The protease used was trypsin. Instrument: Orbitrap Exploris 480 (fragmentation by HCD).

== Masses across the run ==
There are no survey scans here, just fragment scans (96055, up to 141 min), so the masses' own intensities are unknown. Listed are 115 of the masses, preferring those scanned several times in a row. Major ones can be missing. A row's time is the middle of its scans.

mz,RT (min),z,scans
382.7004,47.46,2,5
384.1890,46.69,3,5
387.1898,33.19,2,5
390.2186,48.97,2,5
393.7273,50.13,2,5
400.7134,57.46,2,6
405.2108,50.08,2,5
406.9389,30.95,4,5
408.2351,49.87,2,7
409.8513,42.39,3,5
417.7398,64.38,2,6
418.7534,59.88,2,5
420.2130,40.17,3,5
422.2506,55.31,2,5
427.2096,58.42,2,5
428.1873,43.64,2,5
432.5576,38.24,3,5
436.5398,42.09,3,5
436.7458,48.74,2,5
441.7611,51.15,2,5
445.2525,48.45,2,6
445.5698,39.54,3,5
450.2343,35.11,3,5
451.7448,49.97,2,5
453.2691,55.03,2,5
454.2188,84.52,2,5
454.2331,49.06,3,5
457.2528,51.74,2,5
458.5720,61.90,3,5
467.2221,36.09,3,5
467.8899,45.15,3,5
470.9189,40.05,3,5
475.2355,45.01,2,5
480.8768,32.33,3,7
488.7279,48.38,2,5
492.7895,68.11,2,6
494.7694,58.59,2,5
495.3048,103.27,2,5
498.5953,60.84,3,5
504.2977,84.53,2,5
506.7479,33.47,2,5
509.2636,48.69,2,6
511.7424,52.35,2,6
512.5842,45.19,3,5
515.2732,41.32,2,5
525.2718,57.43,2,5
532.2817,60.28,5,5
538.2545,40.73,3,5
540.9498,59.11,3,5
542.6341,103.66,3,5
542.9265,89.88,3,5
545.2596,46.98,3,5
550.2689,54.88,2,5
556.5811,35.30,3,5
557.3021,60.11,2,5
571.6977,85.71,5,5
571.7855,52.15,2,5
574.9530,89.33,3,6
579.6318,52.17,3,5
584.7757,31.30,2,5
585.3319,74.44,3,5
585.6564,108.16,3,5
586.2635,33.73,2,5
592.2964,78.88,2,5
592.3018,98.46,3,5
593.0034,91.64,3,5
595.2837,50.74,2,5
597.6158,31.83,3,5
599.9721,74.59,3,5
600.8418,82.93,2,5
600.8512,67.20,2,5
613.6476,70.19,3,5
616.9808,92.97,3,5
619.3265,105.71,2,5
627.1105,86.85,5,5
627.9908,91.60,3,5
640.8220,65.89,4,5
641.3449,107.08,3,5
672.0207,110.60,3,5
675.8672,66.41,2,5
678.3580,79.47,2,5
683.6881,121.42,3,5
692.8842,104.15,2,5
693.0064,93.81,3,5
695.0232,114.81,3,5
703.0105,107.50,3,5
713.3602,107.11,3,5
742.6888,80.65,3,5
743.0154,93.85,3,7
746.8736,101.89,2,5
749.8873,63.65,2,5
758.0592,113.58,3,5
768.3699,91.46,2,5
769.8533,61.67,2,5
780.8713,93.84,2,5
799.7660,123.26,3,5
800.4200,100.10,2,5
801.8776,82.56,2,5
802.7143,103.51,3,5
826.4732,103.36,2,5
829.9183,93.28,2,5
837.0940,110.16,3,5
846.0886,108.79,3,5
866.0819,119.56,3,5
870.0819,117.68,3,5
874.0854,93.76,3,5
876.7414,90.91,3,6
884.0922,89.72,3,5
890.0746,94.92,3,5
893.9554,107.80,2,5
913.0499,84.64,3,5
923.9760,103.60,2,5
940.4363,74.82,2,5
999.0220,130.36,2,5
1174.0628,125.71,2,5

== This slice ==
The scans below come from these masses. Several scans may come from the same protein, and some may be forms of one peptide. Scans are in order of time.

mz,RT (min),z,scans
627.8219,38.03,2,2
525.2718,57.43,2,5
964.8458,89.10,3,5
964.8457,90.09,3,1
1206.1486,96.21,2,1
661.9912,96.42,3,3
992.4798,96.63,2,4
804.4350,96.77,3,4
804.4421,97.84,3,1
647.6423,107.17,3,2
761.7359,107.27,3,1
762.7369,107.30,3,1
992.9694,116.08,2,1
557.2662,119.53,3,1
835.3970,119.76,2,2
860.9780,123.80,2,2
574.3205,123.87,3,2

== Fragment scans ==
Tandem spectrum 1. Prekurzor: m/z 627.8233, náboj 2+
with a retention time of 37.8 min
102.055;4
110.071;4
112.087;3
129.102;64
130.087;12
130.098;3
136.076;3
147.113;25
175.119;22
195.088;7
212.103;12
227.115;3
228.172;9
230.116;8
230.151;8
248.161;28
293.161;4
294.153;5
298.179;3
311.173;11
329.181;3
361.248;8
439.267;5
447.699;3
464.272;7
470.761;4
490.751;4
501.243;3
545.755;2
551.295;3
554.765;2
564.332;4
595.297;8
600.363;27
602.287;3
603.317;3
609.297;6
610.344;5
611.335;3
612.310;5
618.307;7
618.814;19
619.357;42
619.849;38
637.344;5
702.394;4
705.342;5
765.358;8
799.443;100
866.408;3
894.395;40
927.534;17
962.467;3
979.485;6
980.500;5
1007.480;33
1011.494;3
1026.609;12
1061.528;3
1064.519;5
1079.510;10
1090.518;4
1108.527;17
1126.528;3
Suggested sequence: SRQETYELTK
Conf.: 99%
Other possibilities: none close
Fragment matches: Imm-E (102.055) | Imm-R-NH3 (112.087) | y1-H2O (129.102) | y1-NH3 (130.087) | Imm-Y (136.076) | y1 (147.113) | b2-NH3 (227.115) | y2-H2O (230.151) | y2 (248.161) | y3 (361.248) | b7^2+ (447.699) | b4 (501.243) | b9-H2O^2+ (545.755) | b9^2+ (554.765) | b5 (602.287) | p-H2O^2+ (618.814) | b6 (765.358) | y7-NH3 (866.408) | b7 (894.395) | a8 (979.485) | b8 (1007.480) | y8 (1011.494) | b9-H2O (1090.518) | b9 (1108.527)
Probable co-eluting peptide: QTVKPVNVNTR (2+, m/z 628.36): y1 (175.119) | b2 (230.116) | b3 (329.181) | y5 (603.317) | y6 (702.394) | y7 (799.443) | y8 (927.534) | y9 (1026.609)

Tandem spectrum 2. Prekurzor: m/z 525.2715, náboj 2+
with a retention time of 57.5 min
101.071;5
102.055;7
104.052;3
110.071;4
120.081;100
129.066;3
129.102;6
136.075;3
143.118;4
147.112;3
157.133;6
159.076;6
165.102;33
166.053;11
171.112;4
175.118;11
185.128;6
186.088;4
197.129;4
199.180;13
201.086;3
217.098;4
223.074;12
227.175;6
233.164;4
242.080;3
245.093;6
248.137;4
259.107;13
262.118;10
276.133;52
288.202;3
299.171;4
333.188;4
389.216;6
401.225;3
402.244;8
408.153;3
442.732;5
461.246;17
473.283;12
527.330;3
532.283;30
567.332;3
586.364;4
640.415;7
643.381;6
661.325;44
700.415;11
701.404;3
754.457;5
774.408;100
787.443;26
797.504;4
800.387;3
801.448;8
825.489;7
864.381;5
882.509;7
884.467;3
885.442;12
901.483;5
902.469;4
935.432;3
Suggested sequence: FQLEAGAASR
Conf.: 99%
Other possibilities: none close
Fragment matches: Imm-Q (101.071) | Imm-E (102.055) | Imm-F (120.081) | int AG (129.066) | int AS (159.076) | y1 (175.118) | int EA (201.086) | a2 (248.137) | b2-NH3 (259.107) | b2 (276.133) | y3 (333.188) | b3 (389.216) | y9-H2O^2+ (442.732) | y5 (461.246) | y6 (532.283) | y7 (661.325) | y8 (774.408) | y9-NH3 (885.442) | y9 (902.469)
Probable co-eluting peptide: RAVTVLGGAGM[Oxidation] (2+, m/z 524.29): y1 (166.053) | y2 (223.074) | y5 (408.153) | b5 (527.330) | b6 (640.415) | b8 (754.457) | b9 (825.489) | b10 (882.509)

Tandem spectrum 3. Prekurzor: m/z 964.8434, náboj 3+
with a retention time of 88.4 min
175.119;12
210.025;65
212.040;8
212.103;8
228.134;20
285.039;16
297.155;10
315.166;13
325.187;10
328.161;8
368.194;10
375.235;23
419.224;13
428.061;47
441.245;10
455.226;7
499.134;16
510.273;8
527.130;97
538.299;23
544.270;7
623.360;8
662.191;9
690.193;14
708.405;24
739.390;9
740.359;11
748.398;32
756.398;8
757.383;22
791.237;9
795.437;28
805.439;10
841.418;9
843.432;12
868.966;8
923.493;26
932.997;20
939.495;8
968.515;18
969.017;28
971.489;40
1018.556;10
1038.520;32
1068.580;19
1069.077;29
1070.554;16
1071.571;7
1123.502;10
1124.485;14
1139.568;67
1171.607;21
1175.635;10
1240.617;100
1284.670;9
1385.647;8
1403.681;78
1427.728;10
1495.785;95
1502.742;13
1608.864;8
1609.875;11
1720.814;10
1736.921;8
Suggested sequence: INSASANVTVAGAGALPNLTVGASHTVSGQK
Conf.: 99%
Other possibilities: none close
Fragment matches: b2 (228.134) | b3-H2O (297.155) | b3 (315.166) | int LPN (325.187) | b4-H2O (368.194) | y4 (419.224) | b5-H2O (455.226) | b6 (544.270) | y15-H2O^2+ (739.390) | b8-NH3 (740.359) | y15^2+ (748.398) | y7 (756.398) | b8 (757.383) | y8 (843.432) | y18^2+ (868.966) | y20^2+ (932.997) | b10-H2O (939.495) | y21^2+ (968.515) | y21^2+ isotope (969.017) | y10 (971.489) | y23^2+ (1068.580) | y23^2+ isotope (1069.077) | y11 (1070.554) | b13-NH3 (1139.568) | y12 (1171.607) | y15 (1495.785) | y18 (1736.921)

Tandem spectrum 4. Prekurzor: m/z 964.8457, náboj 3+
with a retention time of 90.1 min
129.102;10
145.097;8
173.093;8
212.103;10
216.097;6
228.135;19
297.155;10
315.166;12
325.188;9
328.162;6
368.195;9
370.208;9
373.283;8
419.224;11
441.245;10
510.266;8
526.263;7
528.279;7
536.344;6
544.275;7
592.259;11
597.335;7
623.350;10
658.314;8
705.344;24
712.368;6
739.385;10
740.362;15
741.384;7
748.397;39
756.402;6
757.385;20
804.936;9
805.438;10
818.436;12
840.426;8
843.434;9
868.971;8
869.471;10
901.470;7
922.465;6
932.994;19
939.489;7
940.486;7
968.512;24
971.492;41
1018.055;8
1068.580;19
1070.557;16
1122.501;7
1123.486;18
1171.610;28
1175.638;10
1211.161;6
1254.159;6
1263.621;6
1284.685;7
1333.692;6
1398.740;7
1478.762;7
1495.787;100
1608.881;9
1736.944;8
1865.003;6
The same precursor as scan 3, but 2 min later. The peaks in common include that scan's y12, y15, y15^2+, y18, y18^2+, y20^2+, y21^2+ and y23^2+.
Suggested sequence: INSASANVTVAGAGALPNLTVGASHTVSGQK
Conf.: 99%
Other possibilities: none close
Fragment matches: y1-H2O (129.102) | int PN (212.103) | int GAS (216.097) | b2 (228.135) | b3-H2O (297.155) | b3 (315.166) | int LPN (325.188) | b4-H2O (368.195) | y4 (419.224) | b6-H2O (526.263) | b6 (544.275) | b7 (658.314) | b8-H2O (739.385) | b8-NH3 (740.362) | y15^2+ (748.397) | y7 (756.402) | b8 (757.385) | y16^2+ (804.936) | y16^2+ isotope (805.438) | b9-H2O (840.426) | y8 (843.434) | y18^2+ (868.971) | y18^2+ isotope (869.471) | y20^2+ (932.994) | b10-H2O (939.489) | b10-NH3 (940.486) | y21^2+ (968.512) | y10 (971.492) | y22^2+ (1018.055) | y23^2+ (1068.580) | y11 (1070.557) | y12 (1171.610) | y27^2+ (1254.159) | y13 (1284.685) | y14 (1398.740) | y15-NH3 (1478.762) | y15 (1495.787) | y16 (1608.881) | y18 (1736.944) | y20 (1865.003)

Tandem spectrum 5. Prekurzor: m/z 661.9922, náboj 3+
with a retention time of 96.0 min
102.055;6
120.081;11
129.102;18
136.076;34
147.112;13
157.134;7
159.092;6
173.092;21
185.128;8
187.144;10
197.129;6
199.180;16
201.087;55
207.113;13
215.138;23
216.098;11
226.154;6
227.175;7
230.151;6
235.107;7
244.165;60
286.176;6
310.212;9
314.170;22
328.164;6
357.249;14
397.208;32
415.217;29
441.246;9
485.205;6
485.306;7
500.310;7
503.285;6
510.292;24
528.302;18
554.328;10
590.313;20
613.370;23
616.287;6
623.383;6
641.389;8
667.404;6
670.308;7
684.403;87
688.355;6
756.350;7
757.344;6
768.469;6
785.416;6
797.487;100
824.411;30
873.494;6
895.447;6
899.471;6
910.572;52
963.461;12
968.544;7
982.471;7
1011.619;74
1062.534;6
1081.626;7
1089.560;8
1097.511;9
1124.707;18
Suggested sequence: NTESALASLDSAYASADVAK
Conf.: 90%
Other possibilities: none close
Fragment matches: Imm-E (102.055) | y1-H2O (129.102) | Imm-Y (136.076) | y1 (147.112) | b2 (216.098) | y4-NH3 (415.217) | b5-H2O (485.205) | y5 (503.285) | y6 (590.313) | b6 (616.287) | b7-NH3 (670.308) | b8-H2O (756.350) | b8-NH3 (757.344) | y8 (824.411) | y9 (895.447) | y10 (982.471) | y11 (1097.511)
Probable co-eluting peptide: AEITLLAQQLPK (2+, m/z 662.89): b2 (201.087) | y2 (244.165) | b3 (314.170) | y3 (357.249) | y4 (485.306) | b5 (528.302) | b6 (641.389) | y6 (684.403) | y7 (797.487) | y8 (910.572) | b9 (968.544) | y9 (1011.619) | b10 (1081.626) | y10 (1124.707)

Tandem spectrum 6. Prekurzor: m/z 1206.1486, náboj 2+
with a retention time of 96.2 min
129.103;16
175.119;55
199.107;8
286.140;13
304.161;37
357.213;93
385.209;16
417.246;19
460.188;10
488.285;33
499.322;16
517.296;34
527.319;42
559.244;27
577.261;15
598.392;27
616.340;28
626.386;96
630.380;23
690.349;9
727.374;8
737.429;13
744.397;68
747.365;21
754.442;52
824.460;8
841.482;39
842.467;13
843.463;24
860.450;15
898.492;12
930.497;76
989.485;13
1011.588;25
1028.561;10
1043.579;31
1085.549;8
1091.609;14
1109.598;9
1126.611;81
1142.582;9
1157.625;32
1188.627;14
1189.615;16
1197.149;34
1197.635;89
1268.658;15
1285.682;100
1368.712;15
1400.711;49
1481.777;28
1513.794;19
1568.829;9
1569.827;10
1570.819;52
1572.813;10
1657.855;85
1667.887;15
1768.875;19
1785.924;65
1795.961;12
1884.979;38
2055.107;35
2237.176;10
Suggested sequence: KLDGLVQSGLDQNLSVQQAIER
Conf.: 99%
Other possibilities: none close
Fragment matches: y1 (175.119) | int LDG (286.140) | y2 (304.161) | b3 (357.213) | int DGLV (385.209) | y3 (417.246) | y4 (488.285) | a5 (499.322) | b5 (527.319) | a6 (598.392) | y5 (616.340) | b6 (626.386) | y6-NH3 (727.374) | b7-NH3 (737.429) | y6 (744.397) | b7 (754.442) | b8-NH3 (824.460) | b8 (841.482) | y7 (843.463) | b9 (898.492) | y8 (930.497) | b10 (1011.588) | y9 (1043.579) | y20^2+ (1085.549) | b11-NH3 (1109.598) | b11 (1126.611) | y10 (1157.625) | p-H2O^2+ (1197.149) | p-NH3^2+ (1197.635) | y11-NH3 (1268.658) | y11 (1285.682) | b13 (1368.712) | y12 (1400.711) | b14 (1481.777) | y13 (1513.794) | b15 (1568.829) | b15 isotope (1569.827) | y14 (1570.819) | y15 (1657.855) | b16 (1667.887) | y16-NH3 (1768.875) | y16 (1785.924) | b17 (1795.961) | y17 (1884.979) | y19 (2055.107) | b21 (2237.176)

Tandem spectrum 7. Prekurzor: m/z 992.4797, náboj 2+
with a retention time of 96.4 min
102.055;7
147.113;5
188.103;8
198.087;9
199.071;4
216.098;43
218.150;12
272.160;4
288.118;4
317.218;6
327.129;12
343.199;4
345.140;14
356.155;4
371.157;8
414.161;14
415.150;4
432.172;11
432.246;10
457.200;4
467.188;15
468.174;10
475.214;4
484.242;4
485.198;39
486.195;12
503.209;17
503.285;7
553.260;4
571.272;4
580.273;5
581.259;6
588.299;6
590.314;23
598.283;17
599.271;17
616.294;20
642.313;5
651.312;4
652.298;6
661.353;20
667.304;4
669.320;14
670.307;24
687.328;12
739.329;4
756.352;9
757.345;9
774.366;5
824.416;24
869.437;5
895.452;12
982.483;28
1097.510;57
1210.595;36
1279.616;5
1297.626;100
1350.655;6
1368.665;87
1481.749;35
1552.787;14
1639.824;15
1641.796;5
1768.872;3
Same neutral mass as scan 5, in a different charge state and at about the same time. Shared peaks include scan 5's b6, y1, y5, y6, y8, y9, y10 and y11.
Suggested sequence: NTESALASLDSAYASADVAK
Conf.: 99%
Other possibilities: none close
Fragment matches: Imm-E (102.055) | y1 (147.113) | a2 (188.103) | b2-H2O (198.087) | b2-NH3 (199.071) | b2 (216.098) | y2 (218.150) | int SAL (272.160) | int ESA (288.118) | y3 (317.218) | b3-H2O (327.129) | int SALA (343.199) | b3 (345.140) | b4-H2O (414.161) | b4-NH3 (415.150) | b4 (432.172) | y4 (432.246) | a5 (475.214) | b5-H2O (485.198) | b5 (503.209) | y5 (503.285) | a6 (588.299) | y6 (590.314) | b6-H2O (598.283) | b6-NH3 (599.271) | b6 (616.294) | y7 (661.353) | b7-H2O (669.320) | b7-NH3 (670.307) | b7 (687.328) | b8-H2O (756.352) | b8 (774.366) | y8 (824.416) | b9-H2O (869.437) | y9 (895.452) | y10 (982.483) | y11 (1097.510) | y12 (1210.595) | y13-H2O (1279.616) | y13 (1297.626) | y14-H2O (1350.655) | y14 (1368.665) | y15 (1481.749) | y16 (1552.787) | y17 (1639.824) | y18 (1768.872)

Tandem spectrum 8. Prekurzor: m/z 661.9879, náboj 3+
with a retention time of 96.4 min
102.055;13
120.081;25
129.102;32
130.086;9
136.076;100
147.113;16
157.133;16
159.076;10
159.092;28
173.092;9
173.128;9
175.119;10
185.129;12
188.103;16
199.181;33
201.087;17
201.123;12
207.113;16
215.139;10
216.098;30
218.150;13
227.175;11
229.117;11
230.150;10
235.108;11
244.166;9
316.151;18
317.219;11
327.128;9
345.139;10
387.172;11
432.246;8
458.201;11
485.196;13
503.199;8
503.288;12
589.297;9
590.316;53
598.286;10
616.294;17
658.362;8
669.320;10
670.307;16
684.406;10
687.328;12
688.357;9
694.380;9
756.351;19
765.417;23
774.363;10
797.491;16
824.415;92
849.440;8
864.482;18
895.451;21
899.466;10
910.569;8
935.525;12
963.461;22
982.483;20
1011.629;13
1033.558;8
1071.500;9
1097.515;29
Same neutral mass as scan 7, in a different charge state and at about the same time. Shared peaks include scan 7's y2, y3, y4, y6, y8, y9, y10 and y11.
Suggested sequence: NTESALASLDSAYASADVAK
Conf.: 99%
Other possibilities: none close
Fragment matches: Imm-E (102.055) | y1-H2O (129.102) | y1-NH3 (130.086) | Imm-Y (136.076) | y1 (147.113) | int AL-CO (157.133) | int SA (159.076) | int AL (185.129) | a2 (188.103) | y2-NH3 (201.123) | int AY-CO (207.113) | b2 (216.098) | y2 (218.150) | int LD (229.117) | int AY (235.108) | int SLD (316.151) | y3 (317.219) | b3-H2O (327.128) | b3 (345.139) | y4 (432.246) | b5-H2O (485.196) | y6 (590.316) | b6-H2O (598.286) | b6 (616.294) | b7-H2O (669.320) | b7-NH3 (670.307) | b7 (687.328) | b8-H2O (756.351) | b8 (774.363) | y8 (824.415) | y9 (895.451) | y10 (982.483) | b11-H2O (1071.500) | y11 (1097.515)

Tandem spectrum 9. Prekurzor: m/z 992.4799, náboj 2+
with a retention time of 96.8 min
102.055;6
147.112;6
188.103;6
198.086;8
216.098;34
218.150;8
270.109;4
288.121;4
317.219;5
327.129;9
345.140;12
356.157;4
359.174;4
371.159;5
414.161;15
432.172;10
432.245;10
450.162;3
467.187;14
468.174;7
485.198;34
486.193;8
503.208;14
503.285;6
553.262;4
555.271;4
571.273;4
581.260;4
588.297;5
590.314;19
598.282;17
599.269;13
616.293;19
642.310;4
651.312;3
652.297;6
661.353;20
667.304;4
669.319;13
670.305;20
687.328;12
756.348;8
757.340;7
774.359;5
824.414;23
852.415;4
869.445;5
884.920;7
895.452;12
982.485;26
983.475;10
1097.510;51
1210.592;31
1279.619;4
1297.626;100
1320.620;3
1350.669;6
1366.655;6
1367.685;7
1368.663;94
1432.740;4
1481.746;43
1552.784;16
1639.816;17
The same precursor as scan 7 and at about the same time. Recurring here: scan 7's y10, y11, y12, y13, y14, y15, y16 and y17.
Suggested sequence: NTESALASLDSAYASADVAK
Conf.: 99%
Other possibilities: none close
Fragment matches: Imm-E (102.055) | y1 (147.112) | a2 (188.103) | b2-H2O (198.086) | b2 (216.098) | y2 (218.150) | int ESA-H2O (270.109) | int ESA (288.121) | y3 (317.219) | b3-H2O (327.129) | b3 (345.140) | b4-H2O (414.161) | b4 (432.172) | y4 (432.245) | b5-H2O (485.198) | b5 (503.208) | y5 (503.285) | a6 (588.297) | y6 (590.314) | b6-H2O (598.282) | b6-NH3 (599.269) | b6 (616.293) | y7 (661.353) | b7-H2O (669.319) | b7-NH3 (670.305) | b7 (687.328) | b8-H2O (756.348) | b8-NH3 (757.340) | b8 (774.359) | y8 (824.414) | y9 (895.452) | y10 (982.485) | p-H2O^2+ (983.475) | y11 (1097.510) | y12 (1210.592) | y13-H2O (1279.619) | y13 (1297.626) | y14 (1368.663) | y15 (1481.746) | y16 (1552.784) | y17 (1639.816)

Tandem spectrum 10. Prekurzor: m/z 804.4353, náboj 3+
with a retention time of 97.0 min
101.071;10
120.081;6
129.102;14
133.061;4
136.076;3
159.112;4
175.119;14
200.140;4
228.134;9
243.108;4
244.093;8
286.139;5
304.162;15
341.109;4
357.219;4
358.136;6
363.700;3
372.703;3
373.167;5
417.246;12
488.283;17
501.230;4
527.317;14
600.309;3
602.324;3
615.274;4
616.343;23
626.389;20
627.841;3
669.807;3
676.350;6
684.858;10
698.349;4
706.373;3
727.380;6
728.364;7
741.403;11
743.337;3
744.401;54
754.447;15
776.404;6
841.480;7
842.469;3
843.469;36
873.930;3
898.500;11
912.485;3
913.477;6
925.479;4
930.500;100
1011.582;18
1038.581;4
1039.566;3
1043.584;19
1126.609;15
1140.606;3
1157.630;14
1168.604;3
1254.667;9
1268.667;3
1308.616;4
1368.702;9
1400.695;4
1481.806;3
The same neutral mass as scan 6, at another charge. The peaks in common include scan 6's y3, y4, y5, y6, y7, y8, y9 and y10.
Suggested sequence: KLDGLVQSGLDQNLSVQQAIER
Conf.: 99%
Other possibilities: none close
Fragment matches: Imm-Q (101.071) | y1 (175.119) | int VQ-CO (200.140) | int VQ (228.134) | int QN (243.108) | int DQ (244.093) | int LDG (286.139) | y2 (304.162) | int DQN (358.136) | y6-H2O^2+ (363.700) | y6^2+ (372.703) | y3 (417.246) | y4 (488.283) | b5 (527.317) | y5 (616.343) | b6 (626.389) | b12^2+ (627.841) | b13-NH3^2+ (676.350) | b13^2+ (684.858) | y6-NH3 (727.380) | b14^2+ (741.403) | y6 (744.401) | b7 (754.447) | b15-NH3^2+ (776.404) | b8 (841.480) | y7 (843.469) | b9 (898.500) | y8-H2O (912.485) | y8-NH3 (913.477) | y8 (930.500) | b10 (1011.582) | y9 (1043.584) | b11 (1126.609) | y10-NH3 (1140.606) | y10 (1157.630) | b12 (1254.667) | y11-NH3 (1268.667) | b13 (1368.702) | b14 (1481.806)

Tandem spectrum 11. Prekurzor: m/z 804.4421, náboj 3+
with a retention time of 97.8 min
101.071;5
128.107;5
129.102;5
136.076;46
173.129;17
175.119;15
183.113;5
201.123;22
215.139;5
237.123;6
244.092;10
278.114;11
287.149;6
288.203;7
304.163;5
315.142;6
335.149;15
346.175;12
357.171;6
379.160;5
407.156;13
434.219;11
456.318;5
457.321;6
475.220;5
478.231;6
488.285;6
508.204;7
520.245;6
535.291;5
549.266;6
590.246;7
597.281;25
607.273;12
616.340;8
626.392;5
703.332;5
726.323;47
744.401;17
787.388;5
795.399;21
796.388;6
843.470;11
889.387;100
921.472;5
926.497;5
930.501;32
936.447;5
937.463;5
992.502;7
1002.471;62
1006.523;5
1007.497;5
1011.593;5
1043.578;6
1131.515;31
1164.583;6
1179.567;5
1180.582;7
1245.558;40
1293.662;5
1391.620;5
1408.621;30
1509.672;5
The same precursor as scan 10. The peaks in common include scan 10's y1, y2, y4, y5, y6, y7, y8 and y9.
Suggested sequence: KLDGLVQSGLDQNLSVQQAIER
Conf.: 90%
Other possibilities: none close
Fragment matches: Imm-Q (101.071) | y1 (175.119) | y2 (304.163) | y4 (488.285) | y5 (616.340) | b6 (626.392) | y6 (744.401) | y7 (843.470) | y8 (930.501) | b10 (1011.593) | y9 (1043.578)
Probable co-eluting peptide: VTYNELYEYVC[Carbamidomethyl]R (2+, m/z 804.87): b2 (201.123) | y2 (335.149) | y3 (434.219) | b4 (478.231) | y4 (597.281) | b5 (607.273) | y5 (726.323) | y6 (889.387) | y7 (1002.471) | y8 (1131.515) | y9 (1245.558) | y10 (1408.621) | y11 (1509.672)

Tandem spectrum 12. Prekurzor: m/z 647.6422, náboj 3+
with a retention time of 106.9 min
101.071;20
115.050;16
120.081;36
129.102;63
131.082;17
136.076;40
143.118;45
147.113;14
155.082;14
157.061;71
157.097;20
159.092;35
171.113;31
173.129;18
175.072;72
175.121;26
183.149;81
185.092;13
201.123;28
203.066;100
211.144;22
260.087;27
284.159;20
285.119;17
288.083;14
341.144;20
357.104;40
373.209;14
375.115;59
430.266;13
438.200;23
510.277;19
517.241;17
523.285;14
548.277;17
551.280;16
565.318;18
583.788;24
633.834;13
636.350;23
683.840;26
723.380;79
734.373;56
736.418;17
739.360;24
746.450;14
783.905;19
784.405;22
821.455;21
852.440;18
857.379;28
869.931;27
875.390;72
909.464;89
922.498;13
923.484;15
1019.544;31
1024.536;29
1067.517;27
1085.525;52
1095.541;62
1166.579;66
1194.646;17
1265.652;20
Suggested sequence: SDGDVTTVAWWSAFKDR
Conf.: 99%
Other possibilities: none close
Fragment matches: Imm-F (120.081) | Imm-W (159.092) | int VT-CO (173.129) | a2 (175.072) | y1 (175.121) | int VT (201.123) | b2 (203.066) | b3 (260.087) | int DGD (288.083) | b4-H2O (357.104) | int TTVA (373.209) | b4 (375.115) | y8^2+ (548.277) | y4 (565.318) | y9^2+ (583.788) | y5 (636.350) | y11^2+ (683.840) | y6 (723.380) | y12^2+ (734.373) | y13^2+ (783.905) | y13^2+ isotope (784.405) | y15^2+ (869.931) | b16-NH3^2+ (875.390) | y7 (909.464) | y8 (1095.541) | y9 (1166.579) | y10 (1265.652)
Probable co-eluting peptide: AVGELDPGIAPTTAFNVAAK (3+, m/z 648.01): y1 (147.113) | b2 (171.113) | b8 (739.360) | y8 (821.455) | y9 (922.498) | b10 (923.484)

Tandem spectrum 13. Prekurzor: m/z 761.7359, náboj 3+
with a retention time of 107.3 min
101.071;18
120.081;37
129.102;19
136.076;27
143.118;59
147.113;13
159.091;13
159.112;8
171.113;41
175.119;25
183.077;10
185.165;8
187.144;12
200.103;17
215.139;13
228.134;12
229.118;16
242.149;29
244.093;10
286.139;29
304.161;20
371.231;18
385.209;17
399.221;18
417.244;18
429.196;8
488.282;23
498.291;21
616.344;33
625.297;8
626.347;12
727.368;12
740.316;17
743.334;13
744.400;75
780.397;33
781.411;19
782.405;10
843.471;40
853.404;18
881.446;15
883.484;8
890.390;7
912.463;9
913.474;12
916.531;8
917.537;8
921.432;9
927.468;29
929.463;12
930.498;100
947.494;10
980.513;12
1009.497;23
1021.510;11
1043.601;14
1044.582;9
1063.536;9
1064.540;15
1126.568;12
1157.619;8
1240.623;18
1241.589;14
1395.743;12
Compared with scan 6, this peptide measures about 128.10 Da lighter. Shared peaks include scan 6's y3, y4, y5, y6, y7, y8, y9 and y10. Shifted by that mass: that scan's b3 to 229.118 (b2 here), b5 to 399.221 (b4 here), b6 to 498.291 (b5 here), b7 to 626.347 (b6 here), b10 to 883.484 (b9 here).
Suggested sequence: LDGLVQSGLDQNLSVQQAIER
Conf.: 99%
Other possibilities: none close
Fragment matches: Imm-Q (101.071) | int GL-CO (143.118) | int GL (171.113) | y1 (175.119) | int QA (200.103) | int VQ (228.134) | b2 (229.118) | int DQ (244.093) | b3 (286.139) | y2 (304.161) | a4 (371.231) | int DGLV (385.209) | b4 (399.221) | y3 (417.244) | y4 (488.282) | b5 (498.291) | y5 (616.344) | b6 (626.347) | y6-NH3 (727.368) | y6 (744.400) | y7 (843.471) | b9 (883.484) | y8-NH3 (913.474) | y8 (930.498) | b10-H2O (980.513) | y9 (1043.601) | b11 (1126.568) | y10 (1157.619) | b12 (1240.623)

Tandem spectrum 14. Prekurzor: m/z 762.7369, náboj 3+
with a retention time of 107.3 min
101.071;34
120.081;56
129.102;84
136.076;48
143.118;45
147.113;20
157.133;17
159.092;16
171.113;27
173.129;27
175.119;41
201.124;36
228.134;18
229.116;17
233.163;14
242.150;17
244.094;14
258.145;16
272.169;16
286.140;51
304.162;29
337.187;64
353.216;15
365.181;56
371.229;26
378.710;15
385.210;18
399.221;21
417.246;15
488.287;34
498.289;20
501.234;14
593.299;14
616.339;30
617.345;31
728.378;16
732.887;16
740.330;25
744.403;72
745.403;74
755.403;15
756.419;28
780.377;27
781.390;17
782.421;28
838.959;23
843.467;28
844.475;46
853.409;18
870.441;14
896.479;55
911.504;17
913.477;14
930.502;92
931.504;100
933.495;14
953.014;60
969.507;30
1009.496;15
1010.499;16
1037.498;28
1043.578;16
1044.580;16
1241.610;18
Suggested sequence: LDGLVQSGLDQNLSVQQAIER at M+3
Conf.: 75%
Other possibilities: LDGLVQSGLDQN[Deamidated]LSVQQAIER at M+2 (prob. 15%); LDGLVQSGLDQ[Deamidated]NLSVQQAIER at M+2 (prob. 5%); LDGLVQ[Deamidated]SGLDQNLSVQQAIER at M+2 (prob. 5%)
Fragment matches under the best match: Imm-Q (101.071) | y1 (175.119) | a2 (201.124) | b2 (229.116) | a3 (258.145) | b3 (286.140) | y2 (304.162) | a4 (371.229) | int DGLV (385.210) | b4 (399.221) | y3 (417.246) | y4 (488.287) | b5 (498.289) | y5 (616.339) | y5 isotope (617.345) | y6 (744.403) | y6 isotope (745.403) | y7 (843.467) | y7 isotope (844.475) | y8-NH3 (913.477) | y8 (930.502) | y8 isotope (931.504) | y9 (1043.578) | y9 isotope (1044.580)

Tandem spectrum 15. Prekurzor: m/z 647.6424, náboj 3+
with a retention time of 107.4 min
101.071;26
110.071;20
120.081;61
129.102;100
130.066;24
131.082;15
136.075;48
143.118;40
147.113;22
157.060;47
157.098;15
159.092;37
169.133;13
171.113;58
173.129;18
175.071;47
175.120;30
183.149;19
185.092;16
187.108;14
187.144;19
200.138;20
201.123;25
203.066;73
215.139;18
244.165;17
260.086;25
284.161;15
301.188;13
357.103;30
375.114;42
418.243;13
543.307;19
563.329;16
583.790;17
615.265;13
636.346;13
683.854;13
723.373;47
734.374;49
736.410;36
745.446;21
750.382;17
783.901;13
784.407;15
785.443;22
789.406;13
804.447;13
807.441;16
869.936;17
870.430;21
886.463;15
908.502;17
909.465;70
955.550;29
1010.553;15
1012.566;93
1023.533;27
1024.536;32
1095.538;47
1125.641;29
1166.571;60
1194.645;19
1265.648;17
The same precursor as scan 12 and at about the same time. Shared peaks include scan 12's y8, y9, y9^2+, y10, y11^2+, y12^2+, y13^2+ and y15^2+.
Suggested sequence: SDGDVTTVAWWSAFKDR
Conf.: 99%
Other possibilities: none close
Fragment matches: Imm-F (120.081) | Imm-W (159.092) | a2 (175.071) | y1 (175.120) | b2 (203.066) | b3 (260.086) | b4-H2O (357.103) | b4 (375.114) | y3 (418.243) | y9^2+ (583.790) | y5 (636.346) | y11^2+ (683.854) | y6 (723.373) | y12^2+ (734.374) | y13^2+ (783.901) | y13^2+ isotope (784.407) | y15^2+ (869.936) | y15^2+ isotope (870.430) | y7 (909.465) | y8 (1095.538) | y9 (1166.571) | y10 (1265.648)

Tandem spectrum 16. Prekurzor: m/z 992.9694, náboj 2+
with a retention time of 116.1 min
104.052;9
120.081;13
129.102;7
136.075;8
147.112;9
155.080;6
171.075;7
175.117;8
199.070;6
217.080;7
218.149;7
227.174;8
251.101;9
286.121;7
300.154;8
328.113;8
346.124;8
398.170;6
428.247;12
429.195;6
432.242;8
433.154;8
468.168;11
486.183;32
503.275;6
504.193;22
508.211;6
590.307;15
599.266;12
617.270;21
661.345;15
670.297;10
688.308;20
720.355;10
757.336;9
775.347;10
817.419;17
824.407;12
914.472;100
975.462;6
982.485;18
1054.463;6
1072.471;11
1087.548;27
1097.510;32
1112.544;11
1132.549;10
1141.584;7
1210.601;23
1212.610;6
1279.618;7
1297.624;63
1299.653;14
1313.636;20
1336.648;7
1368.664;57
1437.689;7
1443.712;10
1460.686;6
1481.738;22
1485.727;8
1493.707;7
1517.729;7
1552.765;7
Against scan 5, the neutral mass is about 0.97 Da heavier. Shared peaks include that scan's y1, y5, y6, y8, y10 and y11. Shifted by that mass: that scan's b6 to 617.270.
Suggested sequence: N[Deamidated]TESALASLDSAYASADVAK
Conf.: 99%
Other possibilities: none close
Fragment matches: y1-H2O (129.102) | Imm-Y (136.075) | y1 (147.112) | b2-H2O (199.070) | b2 (217.080) | y2 (218.149) | b3-H2O (328.113) | b3 (346.124) | y4 (432.242) | b4 (433.154) | b5-H2O (486.183) | y5 (503.275) | b5 (504.193) | y6 (590.307) | b6-H2O (599.266) | b6 (617.270) | y7 (661.345) | b7-H2O (670.297) | b7 (688.308) | b8-H2O (757.336) | b8 (775.347) | y8 (824.407) | y10 (982.485) | b11-H2O (1072.471) | y11 (1097.510) | y12 (1210.601) | y13-H2O (1279.618) | y13 (1297.624) | y14 (1368.664) | y15 (1481.738) | y16 (1552.765)

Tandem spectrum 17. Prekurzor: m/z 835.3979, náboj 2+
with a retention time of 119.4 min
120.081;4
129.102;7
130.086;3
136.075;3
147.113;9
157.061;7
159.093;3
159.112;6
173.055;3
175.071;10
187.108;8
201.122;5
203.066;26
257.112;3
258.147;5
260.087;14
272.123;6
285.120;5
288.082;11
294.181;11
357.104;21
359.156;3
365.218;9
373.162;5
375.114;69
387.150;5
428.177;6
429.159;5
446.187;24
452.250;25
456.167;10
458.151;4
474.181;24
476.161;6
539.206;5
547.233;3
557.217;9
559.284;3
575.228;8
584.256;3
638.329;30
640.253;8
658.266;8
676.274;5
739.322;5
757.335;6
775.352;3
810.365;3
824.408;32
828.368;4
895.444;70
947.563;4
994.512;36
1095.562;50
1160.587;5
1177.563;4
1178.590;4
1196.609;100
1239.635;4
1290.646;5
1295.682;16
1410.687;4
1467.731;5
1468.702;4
Against scan 12, this peptide measures about 271.12 Da lighter. Shared peaks include scan 12's b2, b3 and b4. Moved by the same mass: that scan's y5 to 365.218 (y3 here), y6 to 452.250 (y4 here), y7 to 638.329 (y5 here), y8 to 824.408 (y6 here), y9 to 895.444 (y7 here).
Suggested sequence: SDGDVTTVAWWSAFK
Conf.: 99%
Other possibilities: none close
Fragment matches: Imm-F (120.081) | y1-H2O (129.102) | y1-NH3 (130.086) | y1 (147.113) | Imm-W (159.093) | int DG (173.055) | a2 (175.071) | int VT (201.122) | b2 (203.066) | b3 (260.087) | int GDV (272.123) | int DGD (288.082) | y2 (294.181) | b4-H2O (357.104) | y3 (365.218) | int WW (373.162) | b4 (375.114) | int DGDV (387.150) | a5 (446.187) | y4 (452.250) | b5-H2O (456.167) | b5 (474.181) | a6 (547.233) | b6-H2O (557.217) | b6 (575.228) | y5 (638.329) | b7-H2O (658.266) | b7 (676.274) | b8-H2O (757.335) | b8 (775.352) | y6 (824.408) | b9-H2O (828.368) | y7 (895.444) | y8 (994.512) | y9 (1095.562) | y10-H2O (1178.590) | y10 (1196.609) | y11 (1295.682) | y13 (1467.731)

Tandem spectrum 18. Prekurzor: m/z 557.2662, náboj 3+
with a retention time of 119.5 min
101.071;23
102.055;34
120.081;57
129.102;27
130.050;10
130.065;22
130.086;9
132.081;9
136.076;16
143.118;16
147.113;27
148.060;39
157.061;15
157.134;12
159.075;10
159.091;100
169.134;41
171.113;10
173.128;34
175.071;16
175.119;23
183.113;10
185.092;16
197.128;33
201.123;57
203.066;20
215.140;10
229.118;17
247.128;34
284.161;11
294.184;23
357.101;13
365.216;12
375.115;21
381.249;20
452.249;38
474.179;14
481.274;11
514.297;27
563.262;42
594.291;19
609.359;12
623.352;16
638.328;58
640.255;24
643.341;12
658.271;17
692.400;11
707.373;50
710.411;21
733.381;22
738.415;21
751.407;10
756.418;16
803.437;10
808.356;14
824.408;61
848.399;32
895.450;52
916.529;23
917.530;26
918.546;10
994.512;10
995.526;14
The same neutral mass as scan 17, in a different charge state and at about the same time. Recurring here: that scan's y1, y2, y3, y4, y5, y6, y7 and y8.
Suggested sequence: SDGDVTTVAWWSAFK
Conf.: 99%
Other possibilities: none close
Fragment matches: Imm-F (120.081) | y1-H2O (129.102) | y1-NH3 (130.086) | y1 (147.113) | Imm-W (159.091) | a2 (175.071) | y3^2+ (183.113) | b2 (203.066) | y2 (294.184) | b4-H2O (357.101) | y3 (365.216) | b4 (375.115) | y4 (452.249) | b5 (474.179) | y5 (638.328) | b7-H2O (658.271) | y6 (824.408) | y7 (895.450) | y8 (994.512)

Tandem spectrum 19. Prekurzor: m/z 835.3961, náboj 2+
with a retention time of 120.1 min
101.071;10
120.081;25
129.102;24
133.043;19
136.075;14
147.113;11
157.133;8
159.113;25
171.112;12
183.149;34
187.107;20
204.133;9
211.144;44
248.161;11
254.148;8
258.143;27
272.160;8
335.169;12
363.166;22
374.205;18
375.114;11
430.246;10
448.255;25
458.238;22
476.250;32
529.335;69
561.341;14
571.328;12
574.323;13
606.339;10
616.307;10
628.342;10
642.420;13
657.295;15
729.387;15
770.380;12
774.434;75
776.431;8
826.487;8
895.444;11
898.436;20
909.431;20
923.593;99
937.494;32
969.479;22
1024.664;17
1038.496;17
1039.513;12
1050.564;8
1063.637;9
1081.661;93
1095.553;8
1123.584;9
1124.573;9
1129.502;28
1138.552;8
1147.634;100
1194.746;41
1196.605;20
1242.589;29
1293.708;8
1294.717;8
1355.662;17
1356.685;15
The same neutral mass as scan 18, in a different charge state. Shared peaks include scan 18's b4, y1 and y7.
Suggested sequence: SDGDVTTVAWWSAFK
Conf.: 90%
Other possibilities: none close
Fragment matches: Imm-F (120.081) | y1-H2O (129.102) | y1 (147.113) | b4 (375.114) | y7 (895.444) | y9 (1095.553) | y10 (1196.605)
Probable co-eluting peptide: GDIYHALQAC[Carbamidomethyl]LIPLYPATGSLTK (3+, m/z 834.78): y2 (248.161) | b6 (657.295) | b7 (770.380) | y8 (774.434) | b8 (898.436) | y9 (937.494) | b9 (969.479) | b10 (1129.502) | y11 (1147.634) | b11 (1242.589)

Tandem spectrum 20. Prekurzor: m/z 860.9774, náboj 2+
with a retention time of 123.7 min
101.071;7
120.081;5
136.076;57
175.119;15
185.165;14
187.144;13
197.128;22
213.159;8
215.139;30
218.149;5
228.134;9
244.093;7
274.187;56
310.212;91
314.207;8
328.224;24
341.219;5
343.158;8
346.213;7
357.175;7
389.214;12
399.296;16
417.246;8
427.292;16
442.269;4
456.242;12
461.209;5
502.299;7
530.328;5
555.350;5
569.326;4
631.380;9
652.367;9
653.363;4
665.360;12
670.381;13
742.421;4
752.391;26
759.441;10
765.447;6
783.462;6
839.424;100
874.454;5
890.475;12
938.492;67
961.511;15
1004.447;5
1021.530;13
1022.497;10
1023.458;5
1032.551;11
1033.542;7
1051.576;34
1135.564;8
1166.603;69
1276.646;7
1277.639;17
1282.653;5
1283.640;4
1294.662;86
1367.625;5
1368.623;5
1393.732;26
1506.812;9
Suggested sequence: LTLVQDLVSSYIDVR
Conf.: 99%
Other possibilities: none close
Fragment matches: Imm-Q (101.071) | Imm-Y (136.076) | y1 (175.119) | int LV-CO (185.165) | a2 (187.144) | b2-H2O (197.128) | int LV (213.159) | b2 (215.139) | int VQ (228.134) | int QD (244.093) | y2 (274.187) | b3-H2O (310.212) | int TLV (314.207) | b3 (328.224) | int LVQ (341.219) | int VQD (343.158) | int QDL (357.175) | y3 (389.214) | a4 (399.296) | b4 (427.292) | int LVQD (456.242) | y4 (502.299) | b5 (555.350) | b6-H2O (652.367) | y5 (665.360) | b6 (670.381) | y6 (752.391) | b7-H2O (765.447) | b7 (783.462) | y7 (839.424) | y8 (938.492) | y9 (1051.576) | y10 (1166.603) | y11-H2O (1276.646) | y11-NH3 (1277.639) | y11 (1294.662) | y12 (1393.732) | y13 (1506.812)
Probable co-eluting peptide: AAGFNPEAYTLYSYAAMQTIAGAAK (3+, m/z 860.75): y2 (218.149) | y5 (417.246) | y6 (530.328) | y7 (631.380) | y9 (890.475) | y10 (961.511) | y11 (1032.551)

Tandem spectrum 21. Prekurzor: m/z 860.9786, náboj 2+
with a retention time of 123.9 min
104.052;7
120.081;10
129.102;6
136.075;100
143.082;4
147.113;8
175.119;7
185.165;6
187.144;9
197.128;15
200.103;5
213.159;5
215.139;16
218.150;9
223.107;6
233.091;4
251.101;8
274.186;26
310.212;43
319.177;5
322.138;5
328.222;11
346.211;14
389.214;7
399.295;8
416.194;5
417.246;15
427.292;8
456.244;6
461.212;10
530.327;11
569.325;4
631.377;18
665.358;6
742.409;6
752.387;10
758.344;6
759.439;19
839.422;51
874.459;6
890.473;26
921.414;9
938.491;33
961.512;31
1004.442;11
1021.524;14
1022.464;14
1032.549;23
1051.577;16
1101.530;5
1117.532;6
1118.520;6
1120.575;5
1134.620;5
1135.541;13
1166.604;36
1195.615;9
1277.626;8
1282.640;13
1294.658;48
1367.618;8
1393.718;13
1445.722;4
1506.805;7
The same precursor as scan 20 and at about the same time. The peaks in common include scan 20's y6, y7, y8, y9, y10, y11, y12 and y13.
Suggested sequence: LTLVQDLVSSYIDVR
Conf.: 99%
Other possibilities: none close
Fragment matches: Imm-Y (136.075) | y1 (175.119) | int LV-CO (185.165) | a2 (187.144) | b2-H2O (197.128) | int LV (213.159) | b2 (215.139) | int SY-CO (223.107) | int SY-H2O (233.091) | int SY (251.101) | y2 (274.186) | b3-H2O (310.212) | b3 (328.222) | y3 (389.214) | a4 (399.295) | b4 (427.292) | int LVQD (456.244) | y5 (665.358) | y6 (752.387) | y7 (839.422) | y8 (938.491) | y9 (1051.577) | y10 (1166.604) | y11-NH3 (1277.626) | y11 (1294.658) | y12 (1393.718) | y13 (1506.805)
Probable co-eluting peptide: AAGFNPEAYTLYSYAAMQTIAGAAK (3+, m/z 860.75): b2 (143.082) | y1 (147.113) | b3 (200.103) | y2 (218.150) | y5 (417.246) | b5 (461.212) | y6 (530.327) | y7 (631.377) | b8 (758.344) | y9 (890.473) | y10 (961.512) | y11 (1032.549) | b11 (1135.541) | y12 (1195.615) | y13 (1282.640)

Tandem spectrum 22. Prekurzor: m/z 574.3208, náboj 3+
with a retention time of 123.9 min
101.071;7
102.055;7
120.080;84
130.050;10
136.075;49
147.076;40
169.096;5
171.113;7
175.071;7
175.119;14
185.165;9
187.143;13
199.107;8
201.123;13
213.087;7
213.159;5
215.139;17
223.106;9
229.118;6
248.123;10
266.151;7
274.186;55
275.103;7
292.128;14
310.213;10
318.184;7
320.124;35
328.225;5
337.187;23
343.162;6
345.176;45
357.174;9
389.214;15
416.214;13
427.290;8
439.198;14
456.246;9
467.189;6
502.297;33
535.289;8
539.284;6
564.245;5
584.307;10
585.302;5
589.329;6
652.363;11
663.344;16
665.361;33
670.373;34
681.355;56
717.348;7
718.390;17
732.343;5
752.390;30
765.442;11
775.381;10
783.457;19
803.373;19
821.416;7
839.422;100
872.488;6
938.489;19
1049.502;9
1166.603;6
Same neutral mass as scan 20, in a different charge state and at about the same time. Shared peaks include that scan's y2, y3, y4, y5, y6, y7, y8 and y10.
Suggested sequence: LTLVQDLVSSYIDVR
Conf.: 99%
Other possibilities: none close
Fragment matches: Imm-Q (101.071) | Imm-Y (136.075) | int SS-CO (147.076) | int SS (175.071) | y1 (175.119) | int LV-CO (185.165) | a2 (187.143) | int DL-CO (201.123) | int LV (213.159) | b2 (215.139) | int DL (229.118) | y2 (274.186) | b3-H2O (310.213) | b3 (328.225) | int VQD (343.162) | int QDL (357.174) | y3 (389.214) | b4 (427.290) | int LVQD (456.246) | y4 (502.297) | b6-H2O (652.363) | y5 (665.361) | b6 (670.373) | y6 (752.390) | b7-H2O (765.442) | b7 (783.457) | y7-H2O (821.416) | y7 (839.422) | y8 (938.489) | y10 (1166.603)

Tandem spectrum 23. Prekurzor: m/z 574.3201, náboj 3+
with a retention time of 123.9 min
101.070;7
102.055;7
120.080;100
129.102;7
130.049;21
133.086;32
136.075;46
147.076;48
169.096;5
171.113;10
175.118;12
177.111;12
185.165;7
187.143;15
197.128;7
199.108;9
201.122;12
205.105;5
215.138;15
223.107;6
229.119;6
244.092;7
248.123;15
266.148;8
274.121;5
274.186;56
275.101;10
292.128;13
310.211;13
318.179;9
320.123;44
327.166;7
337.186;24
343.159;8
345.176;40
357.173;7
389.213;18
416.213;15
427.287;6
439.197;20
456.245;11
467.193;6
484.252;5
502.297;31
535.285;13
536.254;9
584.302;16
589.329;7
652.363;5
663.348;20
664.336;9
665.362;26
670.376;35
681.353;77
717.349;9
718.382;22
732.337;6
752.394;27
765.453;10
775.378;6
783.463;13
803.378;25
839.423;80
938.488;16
Same neutral mass as scan 20, at another charge and at about the same time. The peaks in common include that scan's y1, y2, y3, y4, y5, y6, y7 and y8.
Suggested sequence: LTLVQDLVSSYIDVR
Conf.: 99%
Other possibilities: none close
Fragment matches: Imm-Q (101.070) | Imm-Y (136.075) | y1 (175.118) | a2 (187.143) | b2-H2O (197.128) | b2 (215.138) | y2 (274.186) | b3-H2O (310.211) | int VQD (343.159) | int QDL (357.173) | y3 (389.213) | b4 (427.287) | int LVQD (456.245) | y4 (502.297) | b6-H2O (652.363) | y5 (665.362) | b6 (670.376) | y6 (752.394) | b7-H2O (765.453) | b7 (783.463) | y7 (839.423) | y8 (938.488)

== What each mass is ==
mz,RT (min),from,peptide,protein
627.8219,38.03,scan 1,SRQETYELTK,nodT2
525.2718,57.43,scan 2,FQLEAGAASR,nodT2
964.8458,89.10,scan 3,INSASANVTVAGAGALPNLTVGASHTVSGQK,nodT2
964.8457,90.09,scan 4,INSASANVTVAGAGALPNLTVGASHTVSGQK,nodT2
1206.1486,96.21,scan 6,KLDGLVQSGLDQNLSVQQAIER,nodT2
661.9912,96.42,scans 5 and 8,NTESALASLDSAYASADVAK,nodT2
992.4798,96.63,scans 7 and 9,NTESALASLDSAYASADVAK,nodT2
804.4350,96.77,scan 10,KLDGLVQSGLDQNLSVQQAIER,nodT2
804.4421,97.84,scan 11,KLDGLVQSGLDQNLSVQQAIER,nodT2
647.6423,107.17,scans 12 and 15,SDGDVTTVAWWSAFKDR,nodT2
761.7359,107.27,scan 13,LDGLVQSGLDQNLSVQQAIER,nodT2
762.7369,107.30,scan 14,LDGLVQSGLDQNLSVQQAIER at M+3 (uncertain),nodT2
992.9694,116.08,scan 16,N[Deamidated]TESALASLDSAYASADVAK,nodT2
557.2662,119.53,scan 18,SDGDVTTVAWWSAFK,nodT2
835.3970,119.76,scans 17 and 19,SDGDVTTVAWWSAFK,nodT2
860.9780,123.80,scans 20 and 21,LTLVQDLVSSYIDVR,nodT2
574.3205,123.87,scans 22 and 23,LTLVQDLVSSYIDVR,nodT2

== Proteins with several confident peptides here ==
- Scans 1, 2, 3, 4, 5, 6, 7, 8, 9, 10, 11, 12, 13, 14, 15, 16, 17, 18, 19, 20, 21, 22 and 23: 9 peptides of Exported nodulation like protein (nodT2, Q1MCG5, Rhizobium johnstonii). These scans cover residues 42-111, 143-177 and 192-211 of its 477 residues.